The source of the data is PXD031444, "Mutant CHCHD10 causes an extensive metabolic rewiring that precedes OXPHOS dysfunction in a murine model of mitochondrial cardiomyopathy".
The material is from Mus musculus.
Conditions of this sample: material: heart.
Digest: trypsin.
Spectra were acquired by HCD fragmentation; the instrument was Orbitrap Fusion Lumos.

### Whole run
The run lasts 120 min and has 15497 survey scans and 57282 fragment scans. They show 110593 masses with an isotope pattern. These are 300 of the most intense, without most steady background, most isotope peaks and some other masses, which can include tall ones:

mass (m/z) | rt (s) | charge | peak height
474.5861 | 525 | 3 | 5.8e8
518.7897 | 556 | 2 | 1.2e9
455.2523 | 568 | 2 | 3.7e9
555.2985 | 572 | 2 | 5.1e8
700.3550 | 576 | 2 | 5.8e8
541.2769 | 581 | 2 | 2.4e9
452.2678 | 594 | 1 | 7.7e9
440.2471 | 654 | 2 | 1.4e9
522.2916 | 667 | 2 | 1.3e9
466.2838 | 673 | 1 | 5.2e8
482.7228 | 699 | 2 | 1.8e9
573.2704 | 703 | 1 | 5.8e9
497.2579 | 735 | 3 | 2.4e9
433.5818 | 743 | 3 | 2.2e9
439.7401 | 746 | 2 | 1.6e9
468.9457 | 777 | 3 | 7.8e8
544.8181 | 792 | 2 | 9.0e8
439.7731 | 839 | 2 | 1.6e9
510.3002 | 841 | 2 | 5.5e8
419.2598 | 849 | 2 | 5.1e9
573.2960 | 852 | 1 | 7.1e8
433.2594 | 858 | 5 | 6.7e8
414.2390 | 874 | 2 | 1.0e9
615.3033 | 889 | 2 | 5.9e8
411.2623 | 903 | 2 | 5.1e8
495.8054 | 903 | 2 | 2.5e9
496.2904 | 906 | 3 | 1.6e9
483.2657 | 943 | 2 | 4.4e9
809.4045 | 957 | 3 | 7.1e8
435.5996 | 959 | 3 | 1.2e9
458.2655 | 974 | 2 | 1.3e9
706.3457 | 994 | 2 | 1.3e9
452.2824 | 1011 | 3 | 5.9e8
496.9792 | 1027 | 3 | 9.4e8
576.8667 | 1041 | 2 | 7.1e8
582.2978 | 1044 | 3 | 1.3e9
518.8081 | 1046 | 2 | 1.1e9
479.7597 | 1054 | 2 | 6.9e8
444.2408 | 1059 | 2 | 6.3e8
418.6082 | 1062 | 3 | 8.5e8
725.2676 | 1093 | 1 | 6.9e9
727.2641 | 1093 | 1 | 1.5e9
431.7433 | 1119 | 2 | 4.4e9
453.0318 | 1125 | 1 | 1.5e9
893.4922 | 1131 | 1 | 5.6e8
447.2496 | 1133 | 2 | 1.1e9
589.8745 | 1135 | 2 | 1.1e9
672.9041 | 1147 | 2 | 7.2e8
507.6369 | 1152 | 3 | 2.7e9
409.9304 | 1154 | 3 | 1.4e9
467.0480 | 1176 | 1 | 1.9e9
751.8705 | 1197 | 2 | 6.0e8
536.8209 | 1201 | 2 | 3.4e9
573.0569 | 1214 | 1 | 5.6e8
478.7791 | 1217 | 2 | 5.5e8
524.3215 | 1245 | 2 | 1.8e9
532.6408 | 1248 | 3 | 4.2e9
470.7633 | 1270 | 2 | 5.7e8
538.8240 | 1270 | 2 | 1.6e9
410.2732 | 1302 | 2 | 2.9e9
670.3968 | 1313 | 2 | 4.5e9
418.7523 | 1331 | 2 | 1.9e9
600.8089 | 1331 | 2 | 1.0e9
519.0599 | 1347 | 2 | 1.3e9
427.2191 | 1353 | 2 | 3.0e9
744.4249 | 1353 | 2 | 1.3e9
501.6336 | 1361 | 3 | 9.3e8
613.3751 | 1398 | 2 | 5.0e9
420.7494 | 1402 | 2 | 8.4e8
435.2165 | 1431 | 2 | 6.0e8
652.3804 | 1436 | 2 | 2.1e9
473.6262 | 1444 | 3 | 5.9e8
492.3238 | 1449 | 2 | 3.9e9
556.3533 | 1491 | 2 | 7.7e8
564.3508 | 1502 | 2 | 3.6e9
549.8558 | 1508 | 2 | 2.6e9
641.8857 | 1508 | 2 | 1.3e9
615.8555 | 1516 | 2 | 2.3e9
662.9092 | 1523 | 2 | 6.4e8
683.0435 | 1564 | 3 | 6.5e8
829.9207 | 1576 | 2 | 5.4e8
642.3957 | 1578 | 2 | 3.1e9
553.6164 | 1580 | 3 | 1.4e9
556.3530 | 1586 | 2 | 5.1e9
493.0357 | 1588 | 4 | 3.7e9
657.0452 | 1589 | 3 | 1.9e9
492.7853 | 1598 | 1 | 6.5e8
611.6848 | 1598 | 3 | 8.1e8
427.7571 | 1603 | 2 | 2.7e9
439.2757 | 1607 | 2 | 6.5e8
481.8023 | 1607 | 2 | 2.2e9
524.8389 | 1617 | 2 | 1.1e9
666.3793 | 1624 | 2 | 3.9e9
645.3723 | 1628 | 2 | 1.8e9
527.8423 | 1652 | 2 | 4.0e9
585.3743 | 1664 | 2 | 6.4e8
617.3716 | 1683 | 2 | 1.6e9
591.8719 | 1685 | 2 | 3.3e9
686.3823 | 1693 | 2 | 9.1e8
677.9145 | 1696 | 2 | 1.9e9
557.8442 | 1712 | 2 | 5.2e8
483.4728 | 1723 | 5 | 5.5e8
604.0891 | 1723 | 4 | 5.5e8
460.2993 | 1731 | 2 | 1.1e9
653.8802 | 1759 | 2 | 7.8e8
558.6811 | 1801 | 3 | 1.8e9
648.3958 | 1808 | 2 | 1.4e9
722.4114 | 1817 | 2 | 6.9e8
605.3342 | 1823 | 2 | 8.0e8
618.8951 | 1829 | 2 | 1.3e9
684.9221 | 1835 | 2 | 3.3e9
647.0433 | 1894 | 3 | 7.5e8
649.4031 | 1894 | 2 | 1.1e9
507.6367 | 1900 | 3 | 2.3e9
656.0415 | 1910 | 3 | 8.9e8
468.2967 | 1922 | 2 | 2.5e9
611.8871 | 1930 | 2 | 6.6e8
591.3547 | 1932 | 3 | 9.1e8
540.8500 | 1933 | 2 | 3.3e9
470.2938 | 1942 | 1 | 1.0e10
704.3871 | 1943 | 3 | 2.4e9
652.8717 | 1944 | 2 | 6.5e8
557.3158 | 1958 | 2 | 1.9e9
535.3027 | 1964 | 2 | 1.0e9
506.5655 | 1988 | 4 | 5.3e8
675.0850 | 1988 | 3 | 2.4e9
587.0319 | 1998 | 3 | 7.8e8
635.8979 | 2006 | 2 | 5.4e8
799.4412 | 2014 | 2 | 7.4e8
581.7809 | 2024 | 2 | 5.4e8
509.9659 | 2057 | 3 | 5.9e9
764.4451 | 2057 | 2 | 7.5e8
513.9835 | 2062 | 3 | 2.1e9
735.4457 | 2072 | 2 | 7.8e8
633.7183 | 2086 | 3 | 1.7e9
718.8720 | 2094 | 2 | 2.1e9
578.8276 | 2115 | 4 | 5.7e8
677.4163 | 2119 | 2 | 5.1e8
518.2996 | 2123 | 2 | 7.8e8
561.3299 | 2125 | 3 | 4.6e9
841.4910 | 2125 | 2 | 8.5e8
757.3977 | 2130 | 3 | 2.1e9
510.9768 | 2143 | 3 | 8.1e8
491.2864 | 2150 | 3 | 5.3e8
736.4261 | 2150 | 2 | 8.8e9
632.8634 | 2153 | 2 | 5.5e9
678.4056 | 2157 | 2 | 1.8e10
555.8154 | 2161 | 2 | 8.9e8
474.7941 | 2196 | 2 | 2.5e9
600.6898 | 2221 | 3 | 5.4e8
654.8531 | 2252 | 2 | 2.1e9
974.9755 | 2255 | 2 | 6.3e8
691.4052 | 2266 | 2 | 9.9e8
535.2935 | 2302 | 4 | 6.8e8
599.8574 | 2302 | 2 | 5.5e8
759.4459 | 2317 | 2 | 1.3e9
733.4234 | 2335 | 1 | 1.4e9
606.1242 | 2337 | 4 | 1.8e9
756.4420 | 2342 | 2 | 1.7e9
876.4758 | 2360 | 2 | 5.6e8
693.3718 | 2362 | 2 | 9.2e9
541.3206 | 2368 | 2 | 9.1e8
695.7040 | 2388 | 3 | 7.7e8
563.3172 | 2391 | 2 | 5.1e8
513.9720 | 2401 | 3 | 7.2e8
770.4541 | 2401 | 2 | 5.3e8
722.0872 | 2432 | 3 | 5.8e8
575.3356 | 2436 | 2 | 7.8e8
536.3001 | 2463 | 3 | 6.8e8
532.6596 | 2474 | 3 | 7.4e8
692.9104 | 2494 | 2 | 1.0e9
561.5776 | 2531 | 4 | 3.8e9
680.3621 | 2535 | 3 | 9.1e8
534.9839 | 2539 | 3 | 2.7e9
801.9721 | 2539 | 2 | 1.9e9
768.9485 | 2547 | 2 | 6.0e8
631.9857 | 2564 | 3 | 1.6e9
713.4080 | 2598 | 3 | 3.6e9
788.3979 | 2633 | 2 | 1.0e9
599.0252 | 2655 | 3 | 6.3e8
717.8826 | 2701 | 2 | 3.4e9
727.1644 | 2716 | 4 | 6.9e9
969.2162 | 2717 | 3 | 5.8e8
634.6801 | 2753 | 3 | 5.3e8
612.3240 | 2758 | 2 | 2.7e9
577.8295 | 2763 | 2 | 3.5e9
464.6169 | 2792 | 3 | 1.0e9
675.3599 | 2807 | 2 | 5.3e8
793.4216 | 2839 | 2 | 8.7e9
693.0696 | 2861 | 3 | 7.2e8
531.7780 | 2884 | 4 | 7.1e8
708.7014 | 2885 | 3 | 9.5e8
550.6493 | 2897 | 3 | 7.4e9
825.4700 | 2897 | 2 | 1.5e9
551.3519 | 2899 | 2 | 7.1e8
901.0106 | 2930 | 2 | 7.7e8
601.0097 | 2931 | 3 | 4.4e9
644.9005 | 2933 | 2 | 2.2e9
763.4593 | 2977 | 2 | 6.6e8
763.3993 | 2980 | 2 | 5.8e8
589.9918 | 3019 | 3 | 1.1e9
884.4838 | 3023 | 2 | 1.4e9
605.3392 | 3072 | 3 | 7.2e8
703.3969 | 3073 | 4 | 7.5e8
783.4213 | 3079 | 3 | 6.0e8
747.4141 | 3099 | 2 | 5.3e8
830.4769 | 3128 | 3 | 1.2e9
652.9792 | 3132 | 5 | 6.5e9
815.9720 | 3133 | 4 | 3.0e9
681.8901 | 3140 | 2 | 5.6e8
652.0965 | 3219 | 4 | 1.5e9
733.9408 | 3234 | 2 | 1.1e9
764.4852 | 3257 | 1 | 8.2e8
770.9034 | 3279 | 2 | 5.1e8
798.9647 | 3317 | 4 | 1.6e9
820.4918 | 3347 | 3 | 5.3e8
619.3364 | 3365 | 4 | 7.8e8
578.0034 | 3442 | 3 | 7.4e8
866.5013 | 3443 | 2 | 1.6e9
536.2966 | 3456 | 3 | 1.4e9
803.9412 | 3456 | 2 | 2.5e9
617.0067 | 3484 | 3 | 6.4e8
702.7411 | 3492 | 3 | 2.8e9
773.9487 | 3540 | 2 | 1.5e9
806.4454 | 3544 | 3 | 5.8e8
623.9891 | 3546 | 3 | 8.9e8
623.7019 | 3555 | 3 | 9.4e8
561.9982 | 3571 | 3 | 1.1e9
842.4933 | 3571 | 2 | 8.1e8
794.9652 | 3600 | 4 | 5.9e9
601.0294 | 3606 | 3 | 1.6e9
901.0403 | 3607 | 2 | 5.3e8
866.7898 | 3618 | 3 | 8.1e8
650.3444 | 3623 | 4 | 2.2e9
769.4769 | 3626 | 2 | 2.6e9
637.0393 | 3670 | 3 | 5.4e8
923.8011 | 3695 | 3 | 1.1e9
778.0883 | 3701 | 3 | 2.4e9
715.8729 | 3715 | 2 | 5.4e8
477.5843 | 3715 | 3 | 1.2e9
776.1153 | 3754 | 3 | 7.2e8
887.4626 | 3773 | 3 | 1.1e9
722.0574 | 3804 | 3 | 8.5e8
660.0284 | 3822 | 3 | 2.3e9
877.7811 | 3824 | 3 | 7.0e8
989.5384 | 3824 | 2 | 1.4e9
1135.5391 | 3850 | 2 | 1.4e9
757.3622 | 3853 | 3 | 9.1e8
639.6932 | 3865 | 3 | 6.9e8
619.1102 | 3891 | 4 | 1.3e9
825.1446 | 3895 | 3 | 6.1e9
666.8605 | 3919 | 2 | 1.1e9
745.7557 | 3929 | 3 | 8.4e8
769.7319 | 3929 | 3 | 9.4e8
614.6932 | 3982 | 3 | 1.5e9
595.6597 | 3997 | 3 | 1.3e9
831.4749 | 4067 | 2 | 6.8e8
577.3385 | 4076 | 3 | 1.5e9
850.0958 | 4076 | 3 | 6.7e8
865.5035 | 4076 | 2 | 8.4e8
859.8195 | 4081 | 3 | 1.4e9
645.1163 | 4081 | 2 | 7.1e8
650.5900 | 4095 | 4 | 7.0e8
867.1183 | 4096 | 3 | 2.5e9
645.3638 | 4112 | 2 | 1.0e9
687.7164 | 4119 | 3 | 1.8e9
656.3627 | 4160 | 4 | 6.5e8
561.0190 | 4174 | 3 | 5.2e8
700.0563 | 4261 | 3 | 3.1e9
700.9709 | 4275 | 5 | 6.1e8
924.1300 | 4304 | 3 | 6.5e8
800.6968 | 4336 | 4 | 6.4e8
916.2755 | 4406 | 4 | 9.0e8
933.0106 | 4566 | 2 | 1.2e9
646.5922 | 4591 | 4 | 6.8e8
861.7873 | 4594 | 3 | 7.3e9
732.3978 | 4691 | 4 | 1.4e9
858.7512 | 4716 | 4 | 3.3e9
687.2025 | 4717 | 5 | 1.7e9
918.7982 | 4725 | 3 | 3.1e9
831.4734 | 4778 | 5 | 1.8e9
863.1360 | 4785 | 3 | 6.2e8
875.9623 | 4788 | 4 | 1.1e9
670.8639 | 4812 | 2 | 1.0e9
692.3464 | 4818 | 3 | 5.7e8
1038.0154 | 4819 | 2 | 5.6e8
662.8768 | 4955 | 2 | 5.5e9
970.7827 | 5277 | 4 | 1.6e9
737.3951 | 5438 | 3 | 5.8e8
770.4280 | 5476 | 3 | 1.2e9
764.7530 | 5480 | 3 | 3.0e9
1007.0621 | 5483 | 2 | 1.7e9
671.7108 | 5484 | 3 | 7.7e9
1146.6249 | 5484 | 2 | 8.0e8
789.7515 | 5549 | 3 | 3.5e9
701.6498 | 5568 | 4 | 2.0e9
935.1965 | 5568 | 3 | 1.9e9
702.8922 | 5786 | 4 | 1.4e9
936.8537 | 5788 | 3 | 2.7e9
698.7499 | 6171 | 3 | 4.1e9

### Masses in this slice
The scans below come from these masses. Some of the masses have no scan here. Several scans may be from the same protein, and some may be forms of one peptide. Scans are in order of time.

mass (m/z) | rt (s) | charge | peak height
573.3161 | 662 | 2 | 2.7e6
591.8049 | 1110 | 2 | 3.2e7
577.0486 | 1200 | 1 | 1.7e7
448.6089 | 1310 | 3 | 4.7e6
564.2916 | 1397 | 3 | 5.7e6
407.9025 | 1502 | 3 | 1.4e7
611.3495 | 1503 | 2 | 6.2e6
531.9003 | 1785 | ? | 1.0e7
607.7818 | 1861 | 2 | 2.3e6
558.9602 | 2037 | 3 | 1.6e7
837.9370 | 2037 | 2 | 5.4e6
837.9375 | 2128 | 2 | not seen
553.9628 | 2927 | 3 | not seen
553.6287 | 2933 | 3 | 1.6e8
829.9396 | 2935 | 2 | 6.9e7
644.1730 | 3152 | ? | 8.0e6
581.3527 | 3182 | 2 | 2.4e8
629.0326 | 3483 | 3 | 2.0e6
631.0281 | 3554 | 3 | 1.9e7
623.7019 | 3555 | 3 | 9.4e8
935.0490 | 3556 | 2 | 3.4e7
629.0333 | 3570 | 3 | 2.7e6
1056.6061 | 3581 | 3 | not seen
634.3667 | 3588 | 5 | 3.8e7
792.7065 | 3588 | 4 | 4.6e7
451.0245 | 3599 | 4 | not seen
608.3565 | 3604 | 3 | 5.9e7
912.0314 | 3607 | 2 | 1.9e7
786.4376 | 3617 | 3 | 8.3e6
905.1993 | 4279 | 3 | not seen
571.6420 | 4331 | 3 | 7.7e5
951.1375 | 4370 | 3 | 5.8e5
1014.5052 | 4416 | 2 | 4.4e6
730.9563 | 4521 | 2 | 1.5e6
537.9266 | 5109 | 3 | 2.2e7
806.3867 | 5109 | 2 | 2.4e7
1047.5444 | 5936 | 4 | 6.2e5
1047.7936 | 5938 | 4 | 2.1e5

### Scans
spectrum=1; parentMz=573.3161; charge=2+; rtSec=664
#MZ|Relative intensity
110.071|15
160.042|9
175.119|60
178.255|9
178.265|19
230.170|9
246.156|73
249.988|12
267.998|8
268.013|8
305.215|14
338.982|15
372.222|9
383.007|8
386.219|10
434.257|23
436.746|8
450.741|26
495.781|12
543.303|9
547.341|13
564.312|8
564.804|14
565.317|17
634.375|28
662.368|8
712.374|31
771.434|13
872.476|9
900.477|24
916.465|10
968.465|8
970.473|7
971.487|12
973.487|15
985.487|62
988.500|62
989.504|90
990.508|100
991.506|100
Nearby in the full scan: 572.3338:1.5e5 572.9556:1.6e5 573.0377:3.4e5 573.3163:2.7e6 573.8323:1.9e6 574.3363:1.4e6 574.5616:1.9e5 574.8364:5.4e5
Ions assigned: y1 175.119 | y2 246.156 | y6 712.374 | b1 434.257 | b2 547.341 | b3 634.375 | b4 771.434 | b4++ 386.219 | b5 900.477 | b5++ 450.741 | a5 872.476 | prec-H2O++ 564.312 | prec-NH3++ 564.804 | imm H 110.071 | tag ion 305.215
Possible sequences:
#1 [TMTpro]-ELSHEAR: 0.99

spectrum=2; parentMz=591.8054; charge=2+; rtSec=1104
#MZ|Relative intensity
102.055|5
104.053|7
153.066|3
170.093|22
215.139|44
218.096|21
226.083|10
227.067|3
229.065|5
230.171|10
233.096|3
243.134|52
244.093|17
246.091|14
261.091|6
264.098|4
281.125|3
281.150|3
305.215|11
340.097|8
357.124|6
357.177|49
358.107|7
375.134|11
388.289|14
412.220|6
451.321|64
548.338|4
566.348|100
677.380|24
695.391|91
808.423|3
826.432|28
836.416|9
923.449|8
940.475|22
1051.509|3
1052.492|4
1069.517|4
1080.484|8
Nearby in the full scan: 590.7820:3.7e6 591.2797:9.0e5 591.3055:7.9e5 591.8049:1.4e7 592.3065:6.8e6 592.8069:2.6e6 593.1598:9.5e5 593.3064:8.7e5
Ions assigned: y1 451.321 | y2 566.348 | y3 695.391 | y4 826.432 | y5 940.475 | y6 1069.517 | b2 243.134 | b3 357.177 | y2-H2O 548.338 | y3-H2O 677.380 | y4-H2O 808.423 | y5-NH3 923.449 | y6-H2O 1051.509 | y6-NH3 1052.492 | a2 215.139 | internal NM-CO 218.096 | internal EN-H2O 226.083 | internal ME-CO 233.096 | internal EN 244.093 | internal NM 246.091 | internal ME 261.091 | internal ENM-H2O 357.124 | internal ENM 375.134 | imm E 102.055 | imm M 104.053 | tag ion 305.215
Possible sequences:
#1 IENMEDK[TMTpro]: 0.99

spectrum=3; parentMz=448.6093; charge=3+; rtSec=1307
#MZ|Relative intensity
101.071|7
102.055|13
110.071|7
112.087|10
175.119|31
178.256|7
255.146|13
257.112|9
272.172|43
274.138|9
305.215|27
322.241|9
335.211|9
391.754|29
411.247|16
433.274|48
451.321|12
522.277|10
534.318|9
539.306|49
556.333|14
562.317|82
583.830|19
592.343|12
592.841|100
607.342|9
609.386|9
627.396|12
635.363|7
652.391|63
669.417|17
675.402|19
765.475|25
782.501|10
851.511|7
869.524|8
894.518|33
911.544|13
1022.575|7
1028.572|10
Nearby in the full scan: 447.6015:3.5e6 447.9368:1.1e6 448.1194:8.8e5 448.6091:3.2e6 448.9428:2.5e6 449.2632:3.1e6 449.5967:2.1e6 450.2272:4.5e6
Ions assigned: y1 175.119 | y2 272.172 | y4 556.333 | y5 669.417 | y5++ 335.211 | y6 782.501 | y6++ 391.754 | y7 911.544 | b1 433.274 | b2 562.317 | b3 675.402 | y2-NH3 255.146 | y3-NH3 411.247 | y4-NH3 539.306 | y5-NH3 652.391 | y6-NH3 765.475 | y7-NH3 894.518 | a2 534.318 | imm Q 101.071 | imm E 102.055 | imm R-NH3 112.087 | tag ion 305.215
Possible sequences:
#1 [TMTpro]-QEILQRPR: 0.99

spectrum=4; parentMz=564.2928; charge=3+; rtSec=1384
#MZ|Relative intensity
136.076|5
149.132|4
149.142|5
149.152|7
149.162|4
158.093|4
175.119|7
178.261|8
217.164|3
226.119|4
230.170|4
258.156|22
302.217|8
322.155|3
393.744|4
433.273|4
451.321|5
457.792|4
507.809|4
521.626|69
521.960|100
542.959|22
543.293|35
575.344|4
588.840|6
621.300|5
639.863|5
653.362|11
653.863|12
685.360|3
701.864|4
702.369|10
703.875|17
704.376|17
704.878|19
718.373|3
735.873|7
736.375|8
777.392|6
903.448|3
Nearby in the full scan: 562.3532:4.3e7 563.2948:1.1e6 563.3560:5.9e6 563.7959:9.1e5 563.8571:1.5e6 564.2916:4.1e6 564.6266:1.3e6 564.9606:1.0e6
Ions assigned: y1 175.119 | y2 322.155 | b9++ 685.360 | y1-NH3 158.093 | y2-CH4SO 258.156 | y5-CH4SO 621.300 | y7-CH4SO 777.392 | prec-CH4SO+++ 542.959 | imm Y 136.076 | prec-CH4SO+++ isotope 543.293
Possible sequences:
#1 [TMTpro]-RM[Oxidation]IEGVAYEM[Oxidation]R: 0.60
#2 other: 0.40

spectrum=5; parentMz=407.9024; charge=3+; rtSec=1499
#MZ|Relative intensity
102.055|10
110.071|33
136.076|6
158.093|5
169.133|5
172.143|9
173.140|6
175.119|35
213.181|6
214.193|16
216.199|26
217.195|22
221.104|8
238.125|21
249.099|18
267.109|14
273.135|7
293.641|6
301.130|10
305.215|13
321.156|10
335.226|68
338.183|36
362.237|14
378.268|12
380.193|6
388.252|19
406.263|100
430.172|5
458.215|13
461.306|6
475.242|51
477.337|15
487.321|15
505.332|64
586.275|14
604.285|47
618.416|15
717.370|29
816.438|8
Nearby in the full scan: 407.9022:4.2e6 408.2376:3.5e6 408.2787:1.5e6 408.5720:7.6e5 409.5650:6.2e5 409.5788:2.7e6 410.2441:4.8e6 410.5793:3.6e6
Ions assigned: y1 175.119 | y2 338.183 | y3 475.242 | y3++ 238.125 | y4 604.285 | y5 717.370 | y6 816.438 | b1 406.263 | b2 505.332 | b3 618.416 | y1-NH3 158.093 | y2-NH3 321.156 | y3-NH3 458.215 | y4-H2O 586.275 | y4-H2O++ 293.641 | b2-H2O 487.321 | a1 378.268 | a2 477.337 | internal EH-H2O 249.099 | internal EH 267.109 | internal HY-CO 273.135 | internal HY 301.130 | internal LEH 380.193 | internal EHY 430.172 | imm E 102.055 | imm H 110.071 | imm Y 136.076 | tag ion 305.215
Possible sequences:
#1 [TMTpro]-TVLEHYR: 0.99

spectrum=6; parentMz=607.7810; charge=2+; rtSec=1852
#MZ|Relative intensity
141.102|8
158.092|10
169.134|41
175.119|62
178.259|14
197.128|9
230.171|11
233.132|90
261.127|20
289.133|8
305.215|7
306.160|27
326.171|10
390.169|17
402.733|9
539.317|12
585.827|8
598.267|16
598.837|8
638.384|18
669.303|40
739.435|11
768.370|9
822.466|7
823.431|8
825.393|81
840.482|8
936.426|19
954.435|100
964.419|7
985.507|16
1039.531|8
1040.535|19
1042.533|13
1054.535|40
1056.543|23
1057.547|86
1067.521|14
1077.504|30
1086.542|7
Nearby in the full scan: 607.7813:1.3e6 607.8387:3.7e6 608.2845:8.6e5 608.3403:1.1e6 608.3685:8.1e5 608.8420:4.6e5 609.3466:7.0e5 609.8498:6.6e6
Ions assigned: y1 175.119 | y2 306.160 | y4 598.267 | y5 669.303 | y6 768.370 | y7 825.393 | y8 954.435 | y9 1067.521 | b2 261.127 | b3 390.169 | y1-NH3 158.092 | y2-NH3 289.133 | y8-H2O 936.426 | b2-CH4SO 197.128 | b3-CH4SO 326.171 | a2 233.132
Possible sequences:
#1 M[Oxidation]IEGVAYEMR: 0.99

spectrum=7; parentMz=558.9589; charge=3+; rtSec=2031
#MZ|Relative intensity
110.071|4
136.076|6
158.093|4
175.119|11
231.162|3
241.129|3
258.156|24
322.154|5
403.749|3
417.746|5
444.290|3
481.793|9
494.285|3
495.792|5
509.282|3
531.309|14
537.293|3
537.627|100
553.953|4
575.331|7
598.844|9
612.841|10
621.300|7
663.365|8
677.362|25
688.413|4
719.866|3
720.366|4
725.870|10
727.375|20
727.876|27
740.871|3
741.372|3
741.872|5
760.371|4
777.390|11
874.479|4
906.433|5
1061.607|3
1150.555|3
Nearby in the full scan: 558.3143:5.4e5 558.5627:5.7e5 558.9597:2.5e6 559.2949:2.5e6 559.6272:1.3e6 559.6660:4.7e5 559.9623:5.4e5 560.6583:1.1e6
Ions assigned: y1 175.119 | y2 322.154 | b1++ 231.162 | b4++ 417.746 | b6++ 495.792 | b7 1061.607 | b7++ 531.309 | b8++ 612.841 | b9++ 677.362 | y1-NH3 158.093 | y2-CH4SO 258.156 | y5-CH4SO 621.300 | y6-CH4SO 720.366 | y7-CH4SO 777.390 | y8-CH4SO 906.433 | y10-CH4SO 1150.555 | b2-NH3 575.331 | b3-NH3 688.413 | b5-NH3 874.479 | b10-H2O++ 741.872 | prec-CH4SO+++ 537.627 | imm Y 136.076
Possible sequences:
#1 [TMTpro]-RMIEGVAYEM[Oxidation]R: 0.99

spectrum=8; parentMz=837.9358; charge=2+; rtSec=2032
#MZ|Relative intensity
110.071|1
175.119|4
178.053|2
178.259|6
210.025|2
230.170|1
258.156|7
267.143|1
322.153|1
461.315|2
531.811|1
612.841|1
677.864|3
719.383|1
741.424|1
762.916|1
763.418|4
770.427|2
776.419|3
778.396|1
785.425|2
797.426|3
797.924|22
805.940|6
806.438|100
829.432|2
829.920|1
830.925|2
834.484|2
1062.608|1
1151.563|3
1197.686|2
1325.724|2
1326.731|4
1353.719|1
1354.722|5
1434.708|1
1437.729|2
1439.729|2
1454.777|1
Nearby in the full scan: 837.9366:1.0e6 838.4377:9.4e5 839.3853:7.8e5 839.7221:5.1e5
The same neutral mass as scan 7, in a different charge state and at about the same time. The peaks in common include that scan's b8++, y1 and y2.
Ions assigned: y1 175.119 | y2 322.153 | b1 461.315 | b4 834.484 | b8++ 612.841 | b9 1353.719 | y2-CH4SO 258.156 | a9 1325.724 | prec-CH4SO++ 805.940
Possible sequences:
#1 [TMTpro]-RMIEGVAYEM[Oxidation]R: 0.90

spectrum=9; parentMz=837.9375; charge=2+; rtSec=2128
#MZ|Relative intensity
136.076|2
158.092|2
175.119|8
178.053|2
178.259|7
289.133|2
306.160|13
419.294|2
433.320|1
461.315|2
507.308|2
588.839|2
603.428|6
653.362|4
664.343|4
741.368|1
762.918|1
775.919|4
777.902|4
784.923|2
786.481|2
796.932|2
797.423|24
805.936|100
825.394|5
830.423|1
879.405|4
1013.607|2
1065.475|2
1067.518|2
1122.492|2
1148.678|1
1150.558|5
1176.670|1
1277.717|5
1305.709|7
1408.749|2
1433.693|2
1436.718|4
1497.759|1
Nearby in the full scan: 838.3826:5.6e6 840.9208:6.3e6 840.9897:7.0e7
Relative to scan 6, this peptide measures about 460.31 Da heavier. Recurring here: that scan's y1, y2, y7 and y9.
Ions assigned: y1 175.119 | y2 306.160 | y7 825.394 | y9 1067.518 | b1 461.315 | y1-NH3 158.092 | y2-NH3 289.133 | y10-CH4SO 1150.558 | b4-CH4SO 786.481 | b7-CH4SO 1013.607 | b8-CH4SO 1176.670 | b9-CH4SO 1305.709 | a1 433.320 | prec-CH4SO++ 805.936 | imm Y 136.076
Possible sequences:
#1 [TMTpro]-RM[Oxidation]IEGVAYEMR: 0.99

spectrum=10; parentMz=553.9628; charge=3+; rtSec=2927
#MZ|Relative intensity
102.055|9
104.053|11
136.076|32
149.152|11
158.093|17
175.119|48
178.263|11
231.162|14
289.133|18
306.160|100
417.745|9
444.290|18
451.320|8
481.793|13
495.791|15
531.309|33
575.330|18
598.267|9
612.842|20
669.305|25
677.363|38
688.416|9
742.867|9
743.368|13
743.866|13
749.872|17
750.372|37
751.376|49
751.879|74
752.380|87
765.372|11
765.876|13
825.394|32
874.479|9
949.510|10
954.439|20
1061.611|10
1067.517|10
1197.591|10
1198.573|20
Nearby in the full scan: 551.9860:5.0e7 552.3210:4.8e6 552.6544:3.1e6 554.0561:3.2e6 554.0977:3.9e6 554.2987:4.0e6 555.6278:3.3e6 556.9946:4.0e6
Ions assigned: y1 175.119 | y2 306.160 | y4 598.267 | y5 669.305 | y7 825.394 | y8 954.439 | y9 1067.517 | b1++ 231.162 | b4++ 417.745 | b6++ 495.791 | b7 1061.611 | b7++ 531.309 | b8++ 612.842 | b9++ 677.363 | y1-NH3 158.093 | y2-NH3 289.133 | b2-NH3 575.330 | b3-NH3 688.416 | b5-NH3 874.479 | imm E 102.055 | imm M 104.053 | imm Y 136.076
Possible sequences:
#1 [TMTpro]-RMIEGVAYEMR via the M+1 peak: 0.99

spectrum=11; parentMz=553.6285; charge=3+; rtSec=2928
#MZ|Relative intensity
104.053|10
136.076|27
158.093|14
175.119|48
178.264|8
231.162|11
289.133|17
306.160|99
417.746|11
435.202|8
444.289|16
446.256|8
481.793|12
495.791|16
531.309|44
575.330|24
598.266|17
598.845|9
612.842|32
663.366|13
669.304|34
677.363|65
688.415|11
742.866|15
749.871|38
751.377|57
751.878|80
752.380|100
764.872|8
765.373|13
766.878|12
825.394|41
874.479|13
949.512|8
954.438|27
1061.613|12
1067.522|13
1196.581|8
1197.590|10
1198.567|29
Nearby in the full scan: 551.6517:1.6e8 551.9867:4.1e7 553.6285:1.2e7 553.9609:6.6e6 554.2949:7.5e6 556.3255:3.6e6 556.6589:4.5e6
Compared with scan 7, the neutral mass is about 15.99 Da lighter. Recurring here: that scan's b1++, b4++, b6++, b7, b7++, b8++, b9++ and y1. Moved by the same mass: scan 7's y2 to 306.160.
Ions assigned: y1 175.119 | y2 306.160 | y3 435.202 | y4 598.266 | y5 669.304 | y7 825.394 | y8 954.438 | y9 1067.522 | y10 1198.567 | b1++ 231.162 | b4++ 417.746 | b5++ 446.256 | b6++ 495.791 | b7 1061.613 | b7++ 531.309 | b8++ 612.842 | b9++ 677.363 | y1-NH3 158.093 | y2-NH3 289.133 | b2-NH3 575.330 | b3-NH3 688.415 | b5-NH3 874.479 | imm M 104.053 | imm Y 136.076
Possible sequences:
#1 [TMTpro]-RMIEGVAYEMR: 0.99

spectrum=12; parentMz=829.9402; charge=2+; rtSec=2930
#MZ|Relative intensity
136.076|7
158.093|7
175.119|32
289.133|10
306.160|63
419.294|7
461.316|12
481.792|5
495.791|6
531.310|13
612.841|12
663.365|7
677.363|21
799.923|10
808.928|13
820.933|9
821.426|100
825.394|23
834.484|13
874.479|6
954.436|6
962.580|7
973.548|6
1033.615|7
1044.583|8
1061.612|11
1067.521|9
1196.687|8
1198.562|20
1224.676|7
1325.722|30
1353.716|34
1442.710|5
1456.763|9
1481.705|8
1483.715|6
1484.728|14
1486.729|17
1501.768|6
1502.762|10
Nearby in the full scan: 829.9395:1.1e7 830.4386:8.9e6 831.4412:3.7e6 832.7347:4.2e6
Same neutral mass as scan 11, at another charge and at about the same time. Shared peaks include scan 11's b8++, b9++, y1, y2, y7, y8, y9 and y10.
Ions assigned: y1 175.119 | y2 306.160 | y7 825.394 | y8 954.436 | y9 1067.521 | y10 1198.562 | b1 461.316 | b4 834.484 | b6++ 495.791 | b7 1061.612 | b7++ 531.310 | b8 1224.676 | b8++ 612.841 | b9 1353.716 | b9++ 677.363 | y1-NH3 158.093 | y2-NH3 289.133 | b5-NH3 874.479 | b6-NH3 973.548 | b7-NH3 1044.583 | a7 1033.615 | a8 1196.687 | a9 1325.722 | prec-H2O++ 820.933 | prec-NH3++ 821.426 | imm Y 136.076
Possible sequences:
#1 [TMTpro]-RMIEGVAYEMR: 0.99

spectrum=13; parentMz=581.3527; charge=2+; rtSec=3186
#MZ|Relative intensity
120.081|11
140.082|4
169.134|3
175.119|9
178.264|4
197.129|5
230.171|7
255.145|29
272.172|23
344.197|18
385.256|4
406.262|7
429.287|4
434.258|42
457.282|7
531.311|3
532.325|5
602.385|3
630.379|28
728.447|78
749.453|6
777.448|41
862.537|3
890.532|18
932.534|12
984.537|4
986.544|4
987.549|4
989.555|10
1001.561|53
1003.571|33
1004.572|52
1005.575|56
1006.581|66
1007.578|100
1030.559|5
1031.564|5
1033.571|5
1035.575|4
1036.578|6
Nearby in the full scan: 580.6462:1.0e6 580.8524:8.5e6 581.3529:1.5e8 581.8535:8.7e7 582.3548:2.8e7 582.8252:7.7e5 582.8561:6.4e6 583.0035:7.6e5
Ions assigned: y1 175.119 | y2 272.172 | y3 385.256 | y4 532.325 | y6 728.447 | b1 434.258 | b2 531.311 | b3 630.379 | b4 777.448 | b5 890.532 | y2-NH3 255.145 | a1 406.262 | a3 602.385 | a4 749.453 | a5 862.537 | internal PVF 344.197 | internal PVFI 457.282 | imm F 120.081
Possible sequences:
#1 [TMTpro]-EPVFIPR: 0.99

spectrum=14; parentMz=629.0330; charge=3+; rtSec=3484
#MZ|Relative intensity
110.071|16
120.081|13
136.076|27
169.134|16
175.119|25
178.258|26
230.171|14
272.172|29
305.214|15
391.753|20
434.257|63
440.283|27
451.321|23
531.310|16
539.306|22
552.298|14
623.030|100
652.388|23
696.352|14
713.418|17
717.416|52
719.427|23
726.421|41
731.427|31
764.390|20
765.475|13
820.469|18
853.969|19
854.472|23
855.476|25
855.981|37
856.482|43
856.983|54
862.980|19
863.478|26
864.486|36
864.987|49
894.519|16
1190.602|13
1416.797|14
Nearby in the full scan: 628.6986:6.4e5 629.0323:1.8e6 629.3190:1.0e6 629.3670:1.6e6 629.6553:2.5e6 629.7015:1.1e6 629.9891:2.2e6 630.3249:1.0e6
Ions assigned: none made
Possible sequences: no confident match

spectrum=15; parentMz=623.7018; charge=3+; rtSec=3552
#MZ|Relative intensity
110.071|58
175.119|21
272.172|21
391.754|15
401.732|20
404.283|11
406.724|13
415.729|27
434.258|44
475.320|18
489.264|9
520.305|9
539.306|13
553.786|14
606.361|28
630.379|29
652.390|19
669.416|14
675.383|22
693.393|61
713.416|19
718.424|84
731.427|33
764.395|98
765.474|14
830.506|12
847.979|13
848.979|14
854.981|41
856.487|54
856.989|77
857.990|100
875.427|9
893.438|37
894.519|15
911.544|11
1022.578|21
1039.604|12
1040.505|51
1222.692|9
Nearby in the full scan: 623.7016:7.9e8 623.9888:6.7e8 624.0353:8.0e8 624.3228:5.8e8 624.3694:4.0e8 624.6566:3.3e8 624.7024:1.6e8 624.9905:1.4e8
Relative to scan 3, this peptide measures about 525.28 Da heavier. Shared peaks include that scan's y1, y2, y5, y6++ and y7.
Ions assigned: y1 175.119 | y2 272.172 | y5 669.416 | y6++ 391.754 | y7 911.544 | y8 1039.604 | y8++ 520.305 | y12++ 718.424 | b1 434.258 | b3 630.379 | b4 731.427 | y4-NH3 539.306 | y5-NH3 652.390 | y6-NH3 765.474 | y7-NH3 894.519 | y8-NH3 1022.578 | y10-NH3 1222.692 | b4-H2O 713.416
Possible sequences:
#1 [TMTpro]-EPVTVQEILQRPR: 0.99
Likely co-fragmented peptide: [TMTpro]-VAMSHFEPSEYIR/3 at m/z 623.99, with b2 475.320 | b3 606.361 | b4 693.393 | y6 764.395 | y7 893.438 | y8 1040.505

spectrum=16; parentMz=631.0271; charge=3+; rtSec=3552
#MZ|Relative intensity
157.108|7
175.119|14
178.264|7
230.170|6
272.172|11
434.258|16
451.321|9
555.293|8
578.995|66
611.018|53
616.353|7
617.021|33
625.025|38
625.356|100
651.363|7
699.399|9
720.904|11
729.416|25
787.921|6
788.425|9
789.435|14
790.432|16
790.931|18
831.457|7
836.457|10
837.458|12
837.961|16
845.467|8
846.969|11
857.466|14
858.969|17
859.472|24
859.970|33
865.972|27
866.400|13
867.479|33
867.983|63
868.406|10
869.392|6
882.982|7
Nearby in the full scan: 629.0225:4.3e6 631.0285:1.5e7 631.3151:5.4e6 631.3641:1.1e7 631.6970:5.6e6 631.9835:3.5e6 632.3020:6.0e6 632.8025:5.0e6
Ions assigned: none made
Possible sequences: no peptide assigned

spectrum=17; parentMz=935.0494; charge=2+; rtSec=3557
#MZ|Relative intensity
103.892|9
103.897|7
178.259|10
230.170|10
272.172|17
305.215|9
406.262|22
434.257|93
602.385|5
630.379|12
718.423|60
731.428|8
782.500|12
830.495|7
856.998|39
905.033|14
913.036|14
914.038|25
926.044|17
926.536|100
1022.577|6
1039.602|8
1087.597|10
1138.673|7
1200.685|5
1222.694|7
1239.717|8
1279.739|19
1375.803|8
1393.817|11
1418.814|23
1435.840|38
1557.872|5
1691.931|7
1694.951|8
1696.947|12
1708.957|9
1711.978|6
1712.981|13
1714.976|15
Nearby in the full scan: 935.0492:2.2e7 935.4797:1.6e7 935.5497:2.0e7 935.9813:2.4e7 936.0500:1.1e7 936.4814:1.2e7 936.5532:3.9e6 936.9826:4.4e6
Same neutral mass as scan 15, in a different charge state and at about the same time. Recurring here: scan 15's b1, b3, b4, y2, y8 and y12++.
Ions assigned: y2 272.172 | y6 782.500 | y8 1039.602 | y9 1138.673 | y10 1239.717 | y12 1435.840 | y12++ 718.423 | b1 434.257 | b3 630.379 | b4 731.428 | b5 830.495 | b7 1087.597 | b8 1200.685 | y8-NH3 1022.577 | y10-NH3 1222.694 | y12-NH3 1418.814 | a1 406.262 | a3 602.385 | prec-H2O++ 926.044 | prec-NH3++ 926.536 | tag ion 305.215
Possible sequences:
#1 [TMTpro]-EPVTVQEILQRPR: 0.99

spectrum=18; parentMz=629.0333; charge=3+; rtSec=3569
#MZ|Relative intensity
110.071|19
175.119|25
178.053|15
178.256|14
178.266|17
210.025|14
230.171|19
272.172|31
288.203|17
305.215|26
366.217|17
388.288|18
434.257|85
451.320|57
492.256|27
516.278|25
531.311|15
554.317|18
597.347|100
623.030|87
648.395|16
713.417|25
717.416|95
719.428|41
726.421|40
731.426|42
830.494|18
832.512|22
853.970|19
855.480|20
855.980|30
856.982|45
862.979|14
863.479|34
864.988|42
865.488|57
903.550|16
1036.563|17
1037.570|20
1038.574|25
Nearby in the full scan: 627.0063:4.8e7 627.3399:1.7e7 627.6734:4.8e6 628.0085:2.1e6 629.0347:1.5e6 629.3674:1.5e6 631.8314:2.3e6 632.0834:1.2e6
Ions assigned: none made
Possible sequences: unknown

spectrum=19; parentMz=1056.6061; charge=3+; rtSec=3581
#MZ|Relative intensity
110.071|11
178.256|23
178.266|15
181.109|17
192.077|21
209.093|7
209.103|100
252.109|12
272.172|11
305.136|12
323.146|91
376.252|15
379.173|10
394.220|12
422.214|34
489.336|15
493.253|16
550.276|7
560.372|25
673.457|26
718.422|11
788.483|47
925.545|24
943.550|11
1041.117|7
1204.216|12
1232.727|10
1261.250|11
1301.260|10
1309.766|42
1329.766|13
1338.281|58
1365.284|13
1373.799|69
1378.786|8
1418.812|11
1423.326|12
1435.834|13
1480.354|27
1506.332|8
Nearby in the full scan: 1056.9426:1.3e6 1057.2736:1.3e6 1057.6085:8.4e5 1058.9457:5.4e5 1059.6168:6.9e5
Against scan 17, this peptide measures about 1298.71 Da heavier. The peaks in common include scan 17's y2, y12 and y12++.
Ions assigned: y2 272.172 | y12 1435.834 | y12++ 718.422 | y18++ 1204.216 | y19++ 1232.727 | y20++ 1261.250 | y21++ 1309.766 | y22++ 1338.281 | y23++ 1373.799 | y24++ 1423.326 | y25++ 1480.354 | b2 209.103 | b3 323.146 | b4 422.214 | b5 493.253 | b6 550.276 | y12-NH3 1418.812 | y15-NH3++ 1041.117 | y21-NH3++ 1301.260 | y22-NH3++ 1329.766 | y23-NH3++ 1365.284 | b3-H2O 305.136 | a2 181.109 | a4 394.220 | internal HN 252.109 | imm H 110.071
Possible sequences:
#1 AHNVAGPGGPIVTK[TMTpro]EPVTVQEILQRPR: 0.90

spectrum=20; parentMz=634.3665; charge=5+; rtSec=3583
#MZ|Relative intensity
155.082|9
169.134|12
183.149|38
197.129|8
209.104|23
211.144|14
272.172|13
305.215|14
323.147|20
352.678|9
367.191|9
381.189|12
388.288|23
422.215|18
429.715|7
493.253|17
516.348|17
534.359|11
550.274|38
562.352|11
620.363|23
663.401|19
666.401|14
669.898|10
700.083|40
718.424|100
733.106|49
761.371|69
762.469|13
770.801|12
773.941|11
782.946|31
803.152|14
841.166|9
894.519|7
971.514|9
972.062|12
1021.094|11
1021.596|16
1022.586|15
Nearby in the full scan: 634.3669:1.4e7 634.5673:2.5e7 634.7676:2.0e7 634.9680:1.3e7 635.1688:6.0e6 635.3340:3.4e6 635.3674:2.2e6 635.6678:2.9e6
The same neutral mass as scan 19, in a different charge state and at about the same time. The peaks in common include that scan's b2, b3, b4, b5, b6, y2 and y12++.
Ions assigned: y2 272.172 | y10++ 620.363 | y11++ 669.898 | y12++ 718.424 | y13++ 782.946 | y14+++ 666.401 | y15+++ 700.083 | y16+++ 733.106 | y17+++ 770.801 | y18+++ 803.152 | y20+++ 841.166 | b2 209.104 | b3 323.147 | b4 422.215 | b5 493.253 | b6 550.274 | b8++ 352.678 | b9 761.371 | b9++ 381.189 | b10++ 429.715 | b11 971.514 | y7-NH3 894.519 | y8-H2O 1021.596 | y13-H2O++ 773.941 | internal GP 155.082 | internal PV-CO 169.134 | internal PI-CO 183.149 | internal PV 197.129 | internal PI 211.144 | internal TK[TMTpro]-H2O 516.348 | internal TK[TMTpro] 534.359 | internal K[TMTpro]E 562.352 | internal TK[TMTpro]E 663.401 | internal VTK[TMTpro]E 762.469 | tag ion 305.215
Possible sequences:
#1 AHNVAGPGGPIVTK[TMTpro]EPVTVQEILQRPR: 0.99

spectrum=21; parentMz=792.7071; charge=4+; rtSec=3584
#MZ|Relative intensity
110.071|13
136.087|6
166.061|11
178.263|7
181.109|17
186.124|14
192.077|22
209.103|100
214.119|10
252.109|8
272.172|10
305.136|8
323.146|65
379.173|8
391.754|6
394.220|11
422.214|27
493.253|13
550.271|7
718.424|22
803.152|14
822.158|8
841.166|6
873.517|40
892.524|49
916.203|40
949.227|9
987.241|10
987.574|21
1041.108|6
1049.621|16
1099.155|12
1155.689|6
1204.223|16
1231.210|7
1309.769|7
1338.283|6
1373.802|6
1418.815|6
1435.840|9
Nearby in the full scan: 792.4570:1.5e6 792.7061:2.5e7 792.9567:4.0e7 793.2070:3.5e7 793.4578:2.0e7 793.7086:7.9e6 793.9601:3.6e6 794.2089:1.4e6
The same neutral mass as scan 19, in a different charge state and at about the same time. The peaks in common include that scan's b6, y2, y12, y12++, y18++, y21++, y22++ and y23++.
Ions assigned: y2 272.172 | y6++ 391.754 | y12 1435.840 | y12++ 718.424 | y15++ 1049.621 | y16++ 1099.155 | y17++ 1155.689 | y18++ 1204.223 | y18+++ 803.152 | y19+++ 822.158 | y20+++ 841.166 | y21++ 1309.769 | y21+++ 873.517 | y22++ 1338.283 | y22+++ 892.524 | y23++ 1373.802 | y23+++ 916.203 | y24+++ 949.227 | y25+++ 987.241 | b2 209.103 | b3 323.146 | b4 422.214 | b5 493.253 | b6 550.271 | y12-NH3 1418.815 | y15-NH3++ 1041.108 | b3-H2O 305.136 | a2 181.109 | a4 394.220 | internal NV-CO 186.124 | internal NV 214.119 | internal HN 252.109 | imm H 110.071 | y25+++ isotope 987.574
Possible sequences:
#1 AHNVAGPGGPIVTK[TMTpro]EPVTVQEILQRPR: 0.99

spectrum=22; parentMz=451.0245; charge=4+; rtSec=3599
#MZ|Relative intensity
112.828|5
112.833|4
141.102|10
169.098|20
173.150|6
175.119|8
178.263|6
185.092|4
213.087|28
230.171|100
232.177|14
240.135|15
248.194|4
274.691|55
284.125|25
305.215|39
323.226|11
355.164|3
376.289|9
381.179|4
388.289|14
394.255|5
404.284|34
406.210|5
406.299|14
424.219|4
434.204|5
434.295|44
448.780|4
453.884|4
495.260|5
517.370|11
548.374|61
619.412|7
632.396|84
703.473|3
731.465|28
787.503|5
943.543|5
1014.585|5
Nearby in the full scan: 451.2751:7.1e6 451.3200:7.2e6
Ions assigned: y2 548.374 | y2++ 274.691 | y3 619.412 | y5 787.503 | y5++ 394.255 | b1 404.284 | b2 517.370 | b3 632.396 | b4 731.465 | b6 943.543 | b7 1014.585 | y1-NH3 434.295 | a1 376.289 | a4 703.473 | internal AP-CO 141.102 | internal AP 169.098 | internal PD-CO 185.092 | internal PD 213.087 | internal APA 240.135 | internal PDA 284.125 | internal DAPA 355.164 | internal PDAP 381.179 | tag ion 305.215
Possible sequences:
#1 [TMTpro]-VIDVPDAPAAPK[TMTpro]: 0.99

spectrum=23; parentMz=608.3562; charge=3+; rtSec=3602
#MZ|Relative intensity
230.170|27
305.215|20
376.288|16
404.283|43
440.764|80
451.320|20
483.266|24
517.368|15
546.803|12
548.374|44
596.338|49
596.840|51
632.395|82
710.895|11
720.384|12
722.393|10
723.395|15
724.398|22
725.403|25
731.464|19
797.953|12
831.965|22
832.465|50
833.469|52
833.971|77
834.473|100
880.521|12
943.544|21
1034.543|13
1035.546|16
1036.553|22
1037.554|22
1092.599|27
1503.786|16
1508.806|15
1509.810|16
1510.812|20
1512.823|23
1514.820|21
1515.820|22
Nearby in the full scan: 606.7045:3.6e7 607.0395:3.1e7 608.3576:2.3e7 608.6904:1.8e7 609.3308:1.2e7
Ions assigned: none made
Possible sequences: unknown

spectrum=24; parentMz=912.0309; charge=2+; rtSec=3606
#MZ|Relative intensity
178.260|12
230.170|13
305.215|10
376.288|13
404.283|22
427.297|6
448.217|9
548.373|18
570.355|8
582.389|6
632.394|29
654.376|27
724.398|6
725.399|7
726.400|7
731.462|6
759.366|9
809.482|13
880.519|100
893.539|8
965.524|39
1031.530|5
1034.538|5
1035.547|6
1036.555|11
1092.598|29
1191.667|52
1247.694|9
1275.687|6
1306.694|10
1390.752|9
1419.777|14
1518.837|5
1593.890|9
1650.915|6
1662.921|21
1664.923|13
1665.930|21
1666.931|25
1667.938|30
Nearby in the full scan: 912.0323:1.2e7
Relative to scan 22, this peptide measures about 21.98 Da heavier. Shared peaks include that scan's b1, b3, b4 and y2. Shifted by that mass: scan 22's b6 to 965.524, b7 to 1036.555.
Ions assigned: y2 548.373 | y8 1092.598 | y9 1191.667 | y10 1306.694 | y11 1419.777 | b1 404.283 | b3 632.394 | b4 731.462 | b6 965.524 | b7 1036.555 | b10 1275.687 | a1 376.288 | a10 1247.694 | tag ion 305.215
Possible sequences:
#1 [TMTpro]-VIDVPDAPAAPK[TMTpro] plus a sodium ion in place of a proton (+21.982 Da), site not determined: 0.90

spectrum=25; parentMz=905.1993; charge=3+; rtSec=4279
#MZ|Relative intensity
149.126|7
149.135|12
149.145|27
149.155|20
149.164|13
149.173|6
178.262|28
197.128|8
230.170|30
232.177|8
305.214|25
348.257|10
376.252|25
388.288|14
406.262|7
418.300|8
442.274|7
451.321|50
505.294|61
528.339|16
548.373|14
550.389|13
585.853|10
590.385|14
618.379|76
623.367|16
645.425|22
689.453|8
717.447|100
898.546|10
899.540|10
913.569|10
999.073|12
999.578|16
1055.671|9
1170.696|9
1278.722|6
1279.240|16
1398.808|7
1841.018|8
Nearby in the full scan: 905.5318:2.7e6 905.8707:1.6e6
Ions assigned: y1 451.321 | y3 623.367 | y4 1055.671 | y4++ 528.339 | y5 1170.696 | y5++ 585.853 | y7 1398.808 | y13++ 999.073 | b1 376.252 | b2 505.294 | b3 618.379 | b4 717.447 | b6 913.569 | a1 348.257 | a3 590.385 | a4 689.453 | internal VP 197.128 | tag ion 305.214 | y13++ isotope 999.578
Possible sequences:
#1 [TMTpro]-AEIVPVTTTVLDDK[TMTpro]GDK[TMTpro]: 0.99

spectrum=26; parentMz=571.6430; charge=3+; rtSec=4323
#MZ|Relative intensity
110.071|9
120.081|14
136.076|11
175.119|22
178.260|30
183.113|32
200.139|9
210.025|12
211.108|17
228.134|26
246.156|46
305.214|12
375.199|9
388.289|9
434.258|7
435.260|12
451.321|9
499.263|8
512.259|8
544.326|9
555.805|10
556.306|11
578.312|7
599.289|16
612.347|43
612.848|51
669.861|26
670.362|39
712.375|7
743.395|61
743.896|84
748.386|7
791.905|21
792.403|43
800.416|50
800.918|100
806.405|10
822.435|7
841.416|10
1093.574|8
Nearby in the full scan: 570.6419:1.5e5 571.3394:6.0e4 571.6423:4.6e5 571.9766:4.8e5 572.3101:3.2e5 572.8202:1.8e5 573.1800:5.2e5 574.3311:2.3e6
Against scan 1, this peptide measures about 567.29 Da heavier. Recurring here: scan 1's y1, y2 and y6. Moved by the same mass, divided by the ion's charge: that scan's b4++ to 669.861 (b11++ here).
Ions assigned: y1 175.119 | y2 246.156 | y4 512.259 | y5 599.289 | y6 712.375 | y7 841.416 | y8++ 499.263 | y9++ 555.805 | y10++ 612.347 | y12++ 743.395 | y13++ 800.416 | b2 228.134 | b3 375.199 | b11++ 669.861 | y9-NH3 1093.574 | y13-NH3++ 791.905 | b2-NH3 211.108 | a2 200.139 | imm H 110.071 | imm F 120.081 | y9++ isotope 556.306 | y10++ isotope 612.848 | b11++ isotope 670.362 | y12++ isotope 743.896
Possible sequences:
#1 LNFDLLRELSHEAR: 0.99

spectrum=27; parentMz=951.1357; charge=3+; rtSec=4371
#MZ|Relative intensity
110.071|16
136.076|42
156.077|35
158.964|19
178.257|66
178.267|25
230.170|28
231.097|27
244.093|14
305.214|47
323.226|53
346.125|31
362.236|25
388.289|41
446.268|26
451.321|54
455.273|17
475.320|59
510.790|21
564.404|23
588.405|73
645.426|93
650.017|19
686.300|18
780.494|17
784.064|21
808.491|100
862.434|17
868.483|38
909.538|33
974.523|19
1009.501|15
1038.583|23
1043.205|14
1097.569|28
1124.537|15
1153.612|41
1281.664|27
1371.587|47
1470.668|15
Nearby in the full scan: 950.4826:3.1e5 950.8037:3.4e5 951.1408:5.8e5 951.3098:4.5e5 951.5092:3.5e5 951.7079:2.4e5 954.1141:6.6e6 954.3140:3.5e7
Ions assigned: none made
Possible sequences: no reliable match

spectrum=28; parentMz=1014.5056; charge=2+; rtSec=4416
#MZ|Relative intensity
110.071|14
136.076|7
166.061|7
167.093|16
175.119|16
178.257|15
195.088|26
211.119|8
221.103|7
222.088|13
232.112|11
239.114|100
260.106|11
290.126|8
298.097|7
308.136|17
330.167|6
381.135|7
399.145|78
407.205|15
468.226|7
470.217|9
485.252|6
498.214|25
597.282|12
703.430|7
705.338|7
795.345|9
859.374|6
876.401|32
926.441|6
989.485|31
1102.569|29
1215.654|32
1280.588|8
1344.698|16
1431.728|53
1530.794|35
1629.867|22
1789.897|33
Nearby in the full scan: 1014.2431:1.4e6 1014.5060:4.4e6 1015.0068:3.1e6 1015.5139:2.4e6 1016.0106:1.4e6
Ions assigned: y1 175.119 | y3 485.252 | y5 705.338 | y7 876.401 | y8 989.485 | y9 1102.569 | y10 1215.654 | y11 1344.698 | y12 1431.728 | y13 1530.794 | y14 1629.867 | y15 1789.897 | b2 239.114 | b3 399.145 | b4 498.214 | b5 597.282 | b8 926.441 | y3-NH3 468.226 | y7-NH3 859.374 | b2-H2O 221.103 | b3-H2O 381.135 | b7-H2O 795.345 | a2 211.119 | a4 470.217 | internal C[Carbamidomethyl]V-CO 232.112 | internal C[Carbamidomethyl]V 260.106 | internal HC[Carbamidomethyl] 298.097 | internal SEL 330.167 | imm H 110.071 | imm Y 136.076
Possible sequences:
#1 THC[Carbamidomethyl]VVSELIIGNGYYFR: 0.99

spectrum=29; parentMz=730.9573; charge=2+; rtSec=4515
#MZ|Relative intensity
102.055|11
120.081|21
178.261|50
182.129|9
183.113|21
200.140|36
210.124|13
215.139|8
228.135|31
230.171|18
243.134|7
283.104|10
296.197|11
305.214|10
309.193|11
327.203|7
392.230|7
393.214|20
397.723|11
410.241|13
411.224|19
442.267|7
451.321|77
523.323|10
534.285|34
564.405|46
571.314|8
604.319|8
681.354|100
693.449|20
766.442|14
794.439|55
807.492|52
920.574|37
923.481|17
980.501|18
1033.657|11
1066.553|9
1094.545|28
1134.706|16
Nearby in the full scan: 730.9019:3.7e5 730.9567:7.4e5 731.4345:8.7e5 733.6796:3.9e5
Ions assigned: y1 451.321 | y2 564.405 | y3 693.449 | y4 807.492 | y5 920.574 | y6 1033.657 | y7 1134.706 | b2 228.135 | b3 327.203 | b2-H2O 210.124 | b3-H2O 309.193 | b4-H2O 410.241 | b4-NH3 411.224 | b5-H2O 523.323 | a2 200.140 | internal TL 215.139 | internal EL 243.134 | internal TLLN 442.267 | imm E 102.055 | tag ion 305.214
Possible sequences:
#1 QVVTLLNELK[TMTpro]: 0.99

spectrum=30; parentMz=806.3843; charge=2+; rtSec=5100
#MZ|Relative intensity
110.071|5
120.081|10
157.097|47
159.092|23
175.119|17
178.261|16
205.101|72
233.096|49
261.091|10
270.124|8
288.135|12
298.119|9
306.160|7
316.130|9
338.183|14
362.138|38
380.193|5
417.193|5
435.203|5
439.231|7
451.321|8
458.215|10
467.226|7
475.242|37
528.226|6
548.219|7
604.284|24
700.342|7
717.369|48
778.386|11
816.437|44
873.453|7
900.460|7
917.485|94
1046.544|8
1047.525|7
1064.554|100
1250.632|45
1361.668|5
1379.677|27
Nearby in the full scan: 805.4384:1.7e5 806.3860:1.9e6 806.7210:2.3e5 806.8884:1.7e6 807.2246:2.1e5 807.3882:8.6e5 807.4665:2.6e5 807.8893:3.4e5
Against scan 5, this peptide measures about 390.07 Da heavier. Recurring here: scan 5's y1, y2, y3, y4, y5 and y6.
Ions assigned: y1 175.119 | y2 338.183 | y3 475.242 | y4 604.284 | y5 717.369 | y6 816.437 | y7 917.485 | y8 1064.554 | y9 1250.632 | y10 1379.677 | b2 233.096 | b3 362.138 | b4 548.219 | y3-NH3 458.215 | y5-NH3 700.342 | y7-NH3 900.460 | y8-H2O 1046.544 | y8-NH3 1047.525 | y10-H2O 1361.668 | a2 205.101 | internal ME 261.091 | internal EW-CO 288.135 | internal EW-H2O 298.119 | internal EW 316.130 | internal LEH 380.193 | internal WFT-H2O 417.193 | internal WFT 435.203 | imm H 110.071 | imm F 120.081 | imm W 159.092
Possible sequences:
#1 TMEWFTVLEHYR: 0.99

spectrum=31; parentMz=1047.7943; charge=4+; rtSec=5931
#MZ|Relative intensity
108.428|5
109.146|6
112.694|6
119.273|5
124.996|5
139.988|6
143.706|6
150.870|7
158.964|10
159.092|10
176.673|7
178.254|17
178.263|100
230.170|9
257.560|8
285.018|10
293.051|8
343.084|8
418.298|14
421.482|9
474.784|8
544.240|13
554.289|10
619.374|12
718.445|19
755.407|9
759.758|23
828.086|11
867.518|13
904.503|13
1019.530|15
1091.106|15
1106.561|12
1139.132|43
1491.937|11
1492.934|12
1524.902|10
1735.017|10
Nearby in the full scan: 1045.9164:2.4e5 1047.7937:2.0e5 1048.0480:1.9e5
Ions assigned: y10 1491.937 | y13++ 867.518 | y18++ 1139.132 | y18+++ 759.758 | b1 418.298 | b3 619.374 | b4 718.445 | b6 904.503 | b7 1019.530 | b8 1106.561 | internal PPAYD 544.240 | imm W 159.092 | y10 isotope 1492.934
Possible sequences:
#1 [TMTpro]-ISNVGEDSC[Carbamidomethyl]TVQWEPPAYDGGQPVLGYILERK[TMTpro] via the M+2 peak: 0.90

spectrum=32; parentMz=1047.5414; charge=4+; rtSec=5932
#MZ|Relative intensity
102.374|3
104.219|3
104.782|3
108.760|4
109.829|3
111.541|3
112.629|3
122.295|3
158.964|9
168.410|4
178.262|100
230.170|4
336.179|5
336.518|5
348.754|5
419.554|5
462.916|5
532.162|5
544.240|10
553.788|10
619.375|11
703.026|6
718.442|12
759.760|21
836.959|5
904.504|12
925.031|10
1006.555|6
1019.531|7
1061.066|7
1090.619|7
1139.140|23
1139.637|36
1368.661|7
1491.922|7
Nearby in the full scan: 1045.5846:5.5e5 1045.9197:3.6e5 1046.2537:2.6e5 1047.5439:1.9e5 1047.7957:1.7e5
Ions assigned: y10 1491.922 | y14++ 925.031 | y15++ 1006.555 | y17++ 1090.619 | y18++ 1139.140 | y18+++ 759.760 | b3 619.375 | b4 718.442 | b6 904.504 | b7 1019.531 | internal PPAYD 544.240 | y18++ isotope 1139.637
Possible sequences:
#1 [TMTpro]-ISNVGEDSC[Carbamidomethyl]TVQWEPPAYDGGQPVLGYILERK[TMTpro] via the M+1 peak: 0.80
#2 [TMTpro]-ISNVGEDSC[Carbamidomethyl]TVQ[Deamidated]WEPPAYDGGQPVLGYILERK[TMTpro]: 0.05
Either deamidation, or the instrument picked a heavier isotope.

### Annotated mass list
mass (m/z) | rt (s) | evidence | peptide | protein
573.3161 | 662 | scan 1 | [TMTpro]-ELSHEAR | Mybpc3
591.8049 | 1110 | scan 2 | IENMEDK[TMTpro] | Mybpc3
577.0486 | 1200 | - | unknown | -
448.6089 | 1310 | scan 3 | [TMTpro]-QEILQRPR | Mybpc3
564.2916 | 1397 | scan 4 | [TMTpro]-RM[Oxidation]IEGVAYEM[Oxidation]R (uncertain) | Mybpc3, if the peptide is right
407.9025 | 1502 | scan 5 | [TMTpro]-TVLEHYR | Mybpc3
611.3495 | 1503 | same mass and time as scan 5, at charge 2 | [TMTpro]-TVLEHYR | Mybpc3
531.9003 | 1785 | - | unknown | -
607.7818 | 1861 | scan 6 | M[Oxidation]IEGVAYEMR | Mybpc3
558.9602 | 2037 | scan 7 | [TMTpro]-RMIEGVAYEM[Oxidation]R | Mybpc3
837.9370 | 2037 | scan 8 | [TMTpro]-RMIEGVAYEM[Oxidation]R | Mybpc3
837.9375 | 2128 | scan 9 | [TMTpro]-RM[Oxidation]IEGVAYEMR | Mybpc3
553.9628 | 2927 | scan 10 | [TMTpro]-RMIEGVAYEMR via the M+1 peak | Mybpc3
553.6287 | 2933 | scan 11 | [TMTpro]-RMIEGVAYEMR | Mybpc3
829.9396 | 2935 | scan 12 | [TMTpro]-RMIEGVAYEMR | Mybpc3
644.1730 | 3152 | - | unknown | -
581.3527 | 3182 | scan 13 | [TMTpro]-EPVFIPR | Mybpc3
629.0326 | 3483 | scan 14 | unknown | -
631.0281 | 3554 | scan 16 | unknown | -
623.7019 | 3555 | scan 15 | [TMTpro]-EPVTVQEILQRPR | Mybpc3
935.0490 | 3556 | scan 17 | [TMTpro]-EPVTVQEILQRPR | Mybpc3
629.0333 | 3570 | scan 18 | unknown | -
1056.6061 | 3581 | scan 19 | AHNVAGPGGPIVTK[TMTpro]EPVTVQEILQRPR | Mybpc3
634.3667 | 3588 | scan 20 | AHNVAGPGGPIVTK[TMTpro]EPVTVQEILQRPR | Mybpc3
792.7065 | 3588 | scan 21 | AHNVAGPGGPIVTK[TMTpro]EPVTVQEILQRPR | Mybpc3
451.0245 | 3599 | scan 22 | [TMTpro]-VIDVPDAPAAPK[TMTpro] | Mybpc3
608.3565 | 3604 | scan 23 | unknown | -
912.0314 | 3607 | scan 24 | [TMTpro]-VIDVPDAPAAPK[TMTpro] + a sodium ion in place of a proton (+21.982 Da) (site open) | Mybpc3
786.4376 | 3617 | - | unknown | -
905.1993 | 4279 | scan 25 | [TMTpro]-AEIVPVTTTVLDDK[TMTpro]GDK[TMTpro] | Acaa1a
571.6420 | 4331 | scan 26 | LNFDLLRELSHEAR | Mybpc3
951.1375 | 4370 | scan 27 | unknown | -
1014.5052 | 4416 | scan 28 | THC[Carbamidomethyl]VVSELIIGNGYYFR | Mybpc3
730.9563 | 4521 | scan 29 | QVVTLLNELK[TMTpro] | Acaa1a (or a close relative)
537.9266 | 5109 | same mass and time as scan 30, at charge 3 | TMEWFTVLEHYR | Mybpc3
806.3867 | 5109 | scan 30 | TMEWFTVLEHYR | Mybpc3
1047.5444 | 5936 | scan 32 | [TMTpro]-ISNVGEDSC[Carbamidomethyl]TVQWEPPAYDGGQPVLGYILERK[TMTpro] via the M+1 peak (uncertain) | Mybpc3
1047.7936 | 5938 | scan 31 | [TMTpro]-ISNVGEDSC[Carbamidomethyl]TVQWEPPAYDGGQPVLGYILERK[TMTpro] via the M+2 peak | Mybpc3

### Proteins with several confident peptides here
- Scans 1, 2, 3, 5, 6, 7, 8, 9, 10, 11, 12, 13, 15, 17, 19, 20, 21, 22, 24, 26, 28, 30, 31 and 32: 14 peptides of Myosin-binding protein C, cardiac-type (Mybpc3, O70468). These scans cover residues 764-807, 817-841, 942-968, 1045-1051, 1105-1116, 1118-1134 and 1152-1158 of its 1270 residues. Scan 4 may belong here too.
- Scans 25 and 29: 2 peptides of 3-ketoacyl-CoA thiolase A, peroxisomal (Acaa1a, Q921H8). These scans cover residues 221-237 and 386-395 of its 424 residues. 1 of the peptides could also come from a close relative.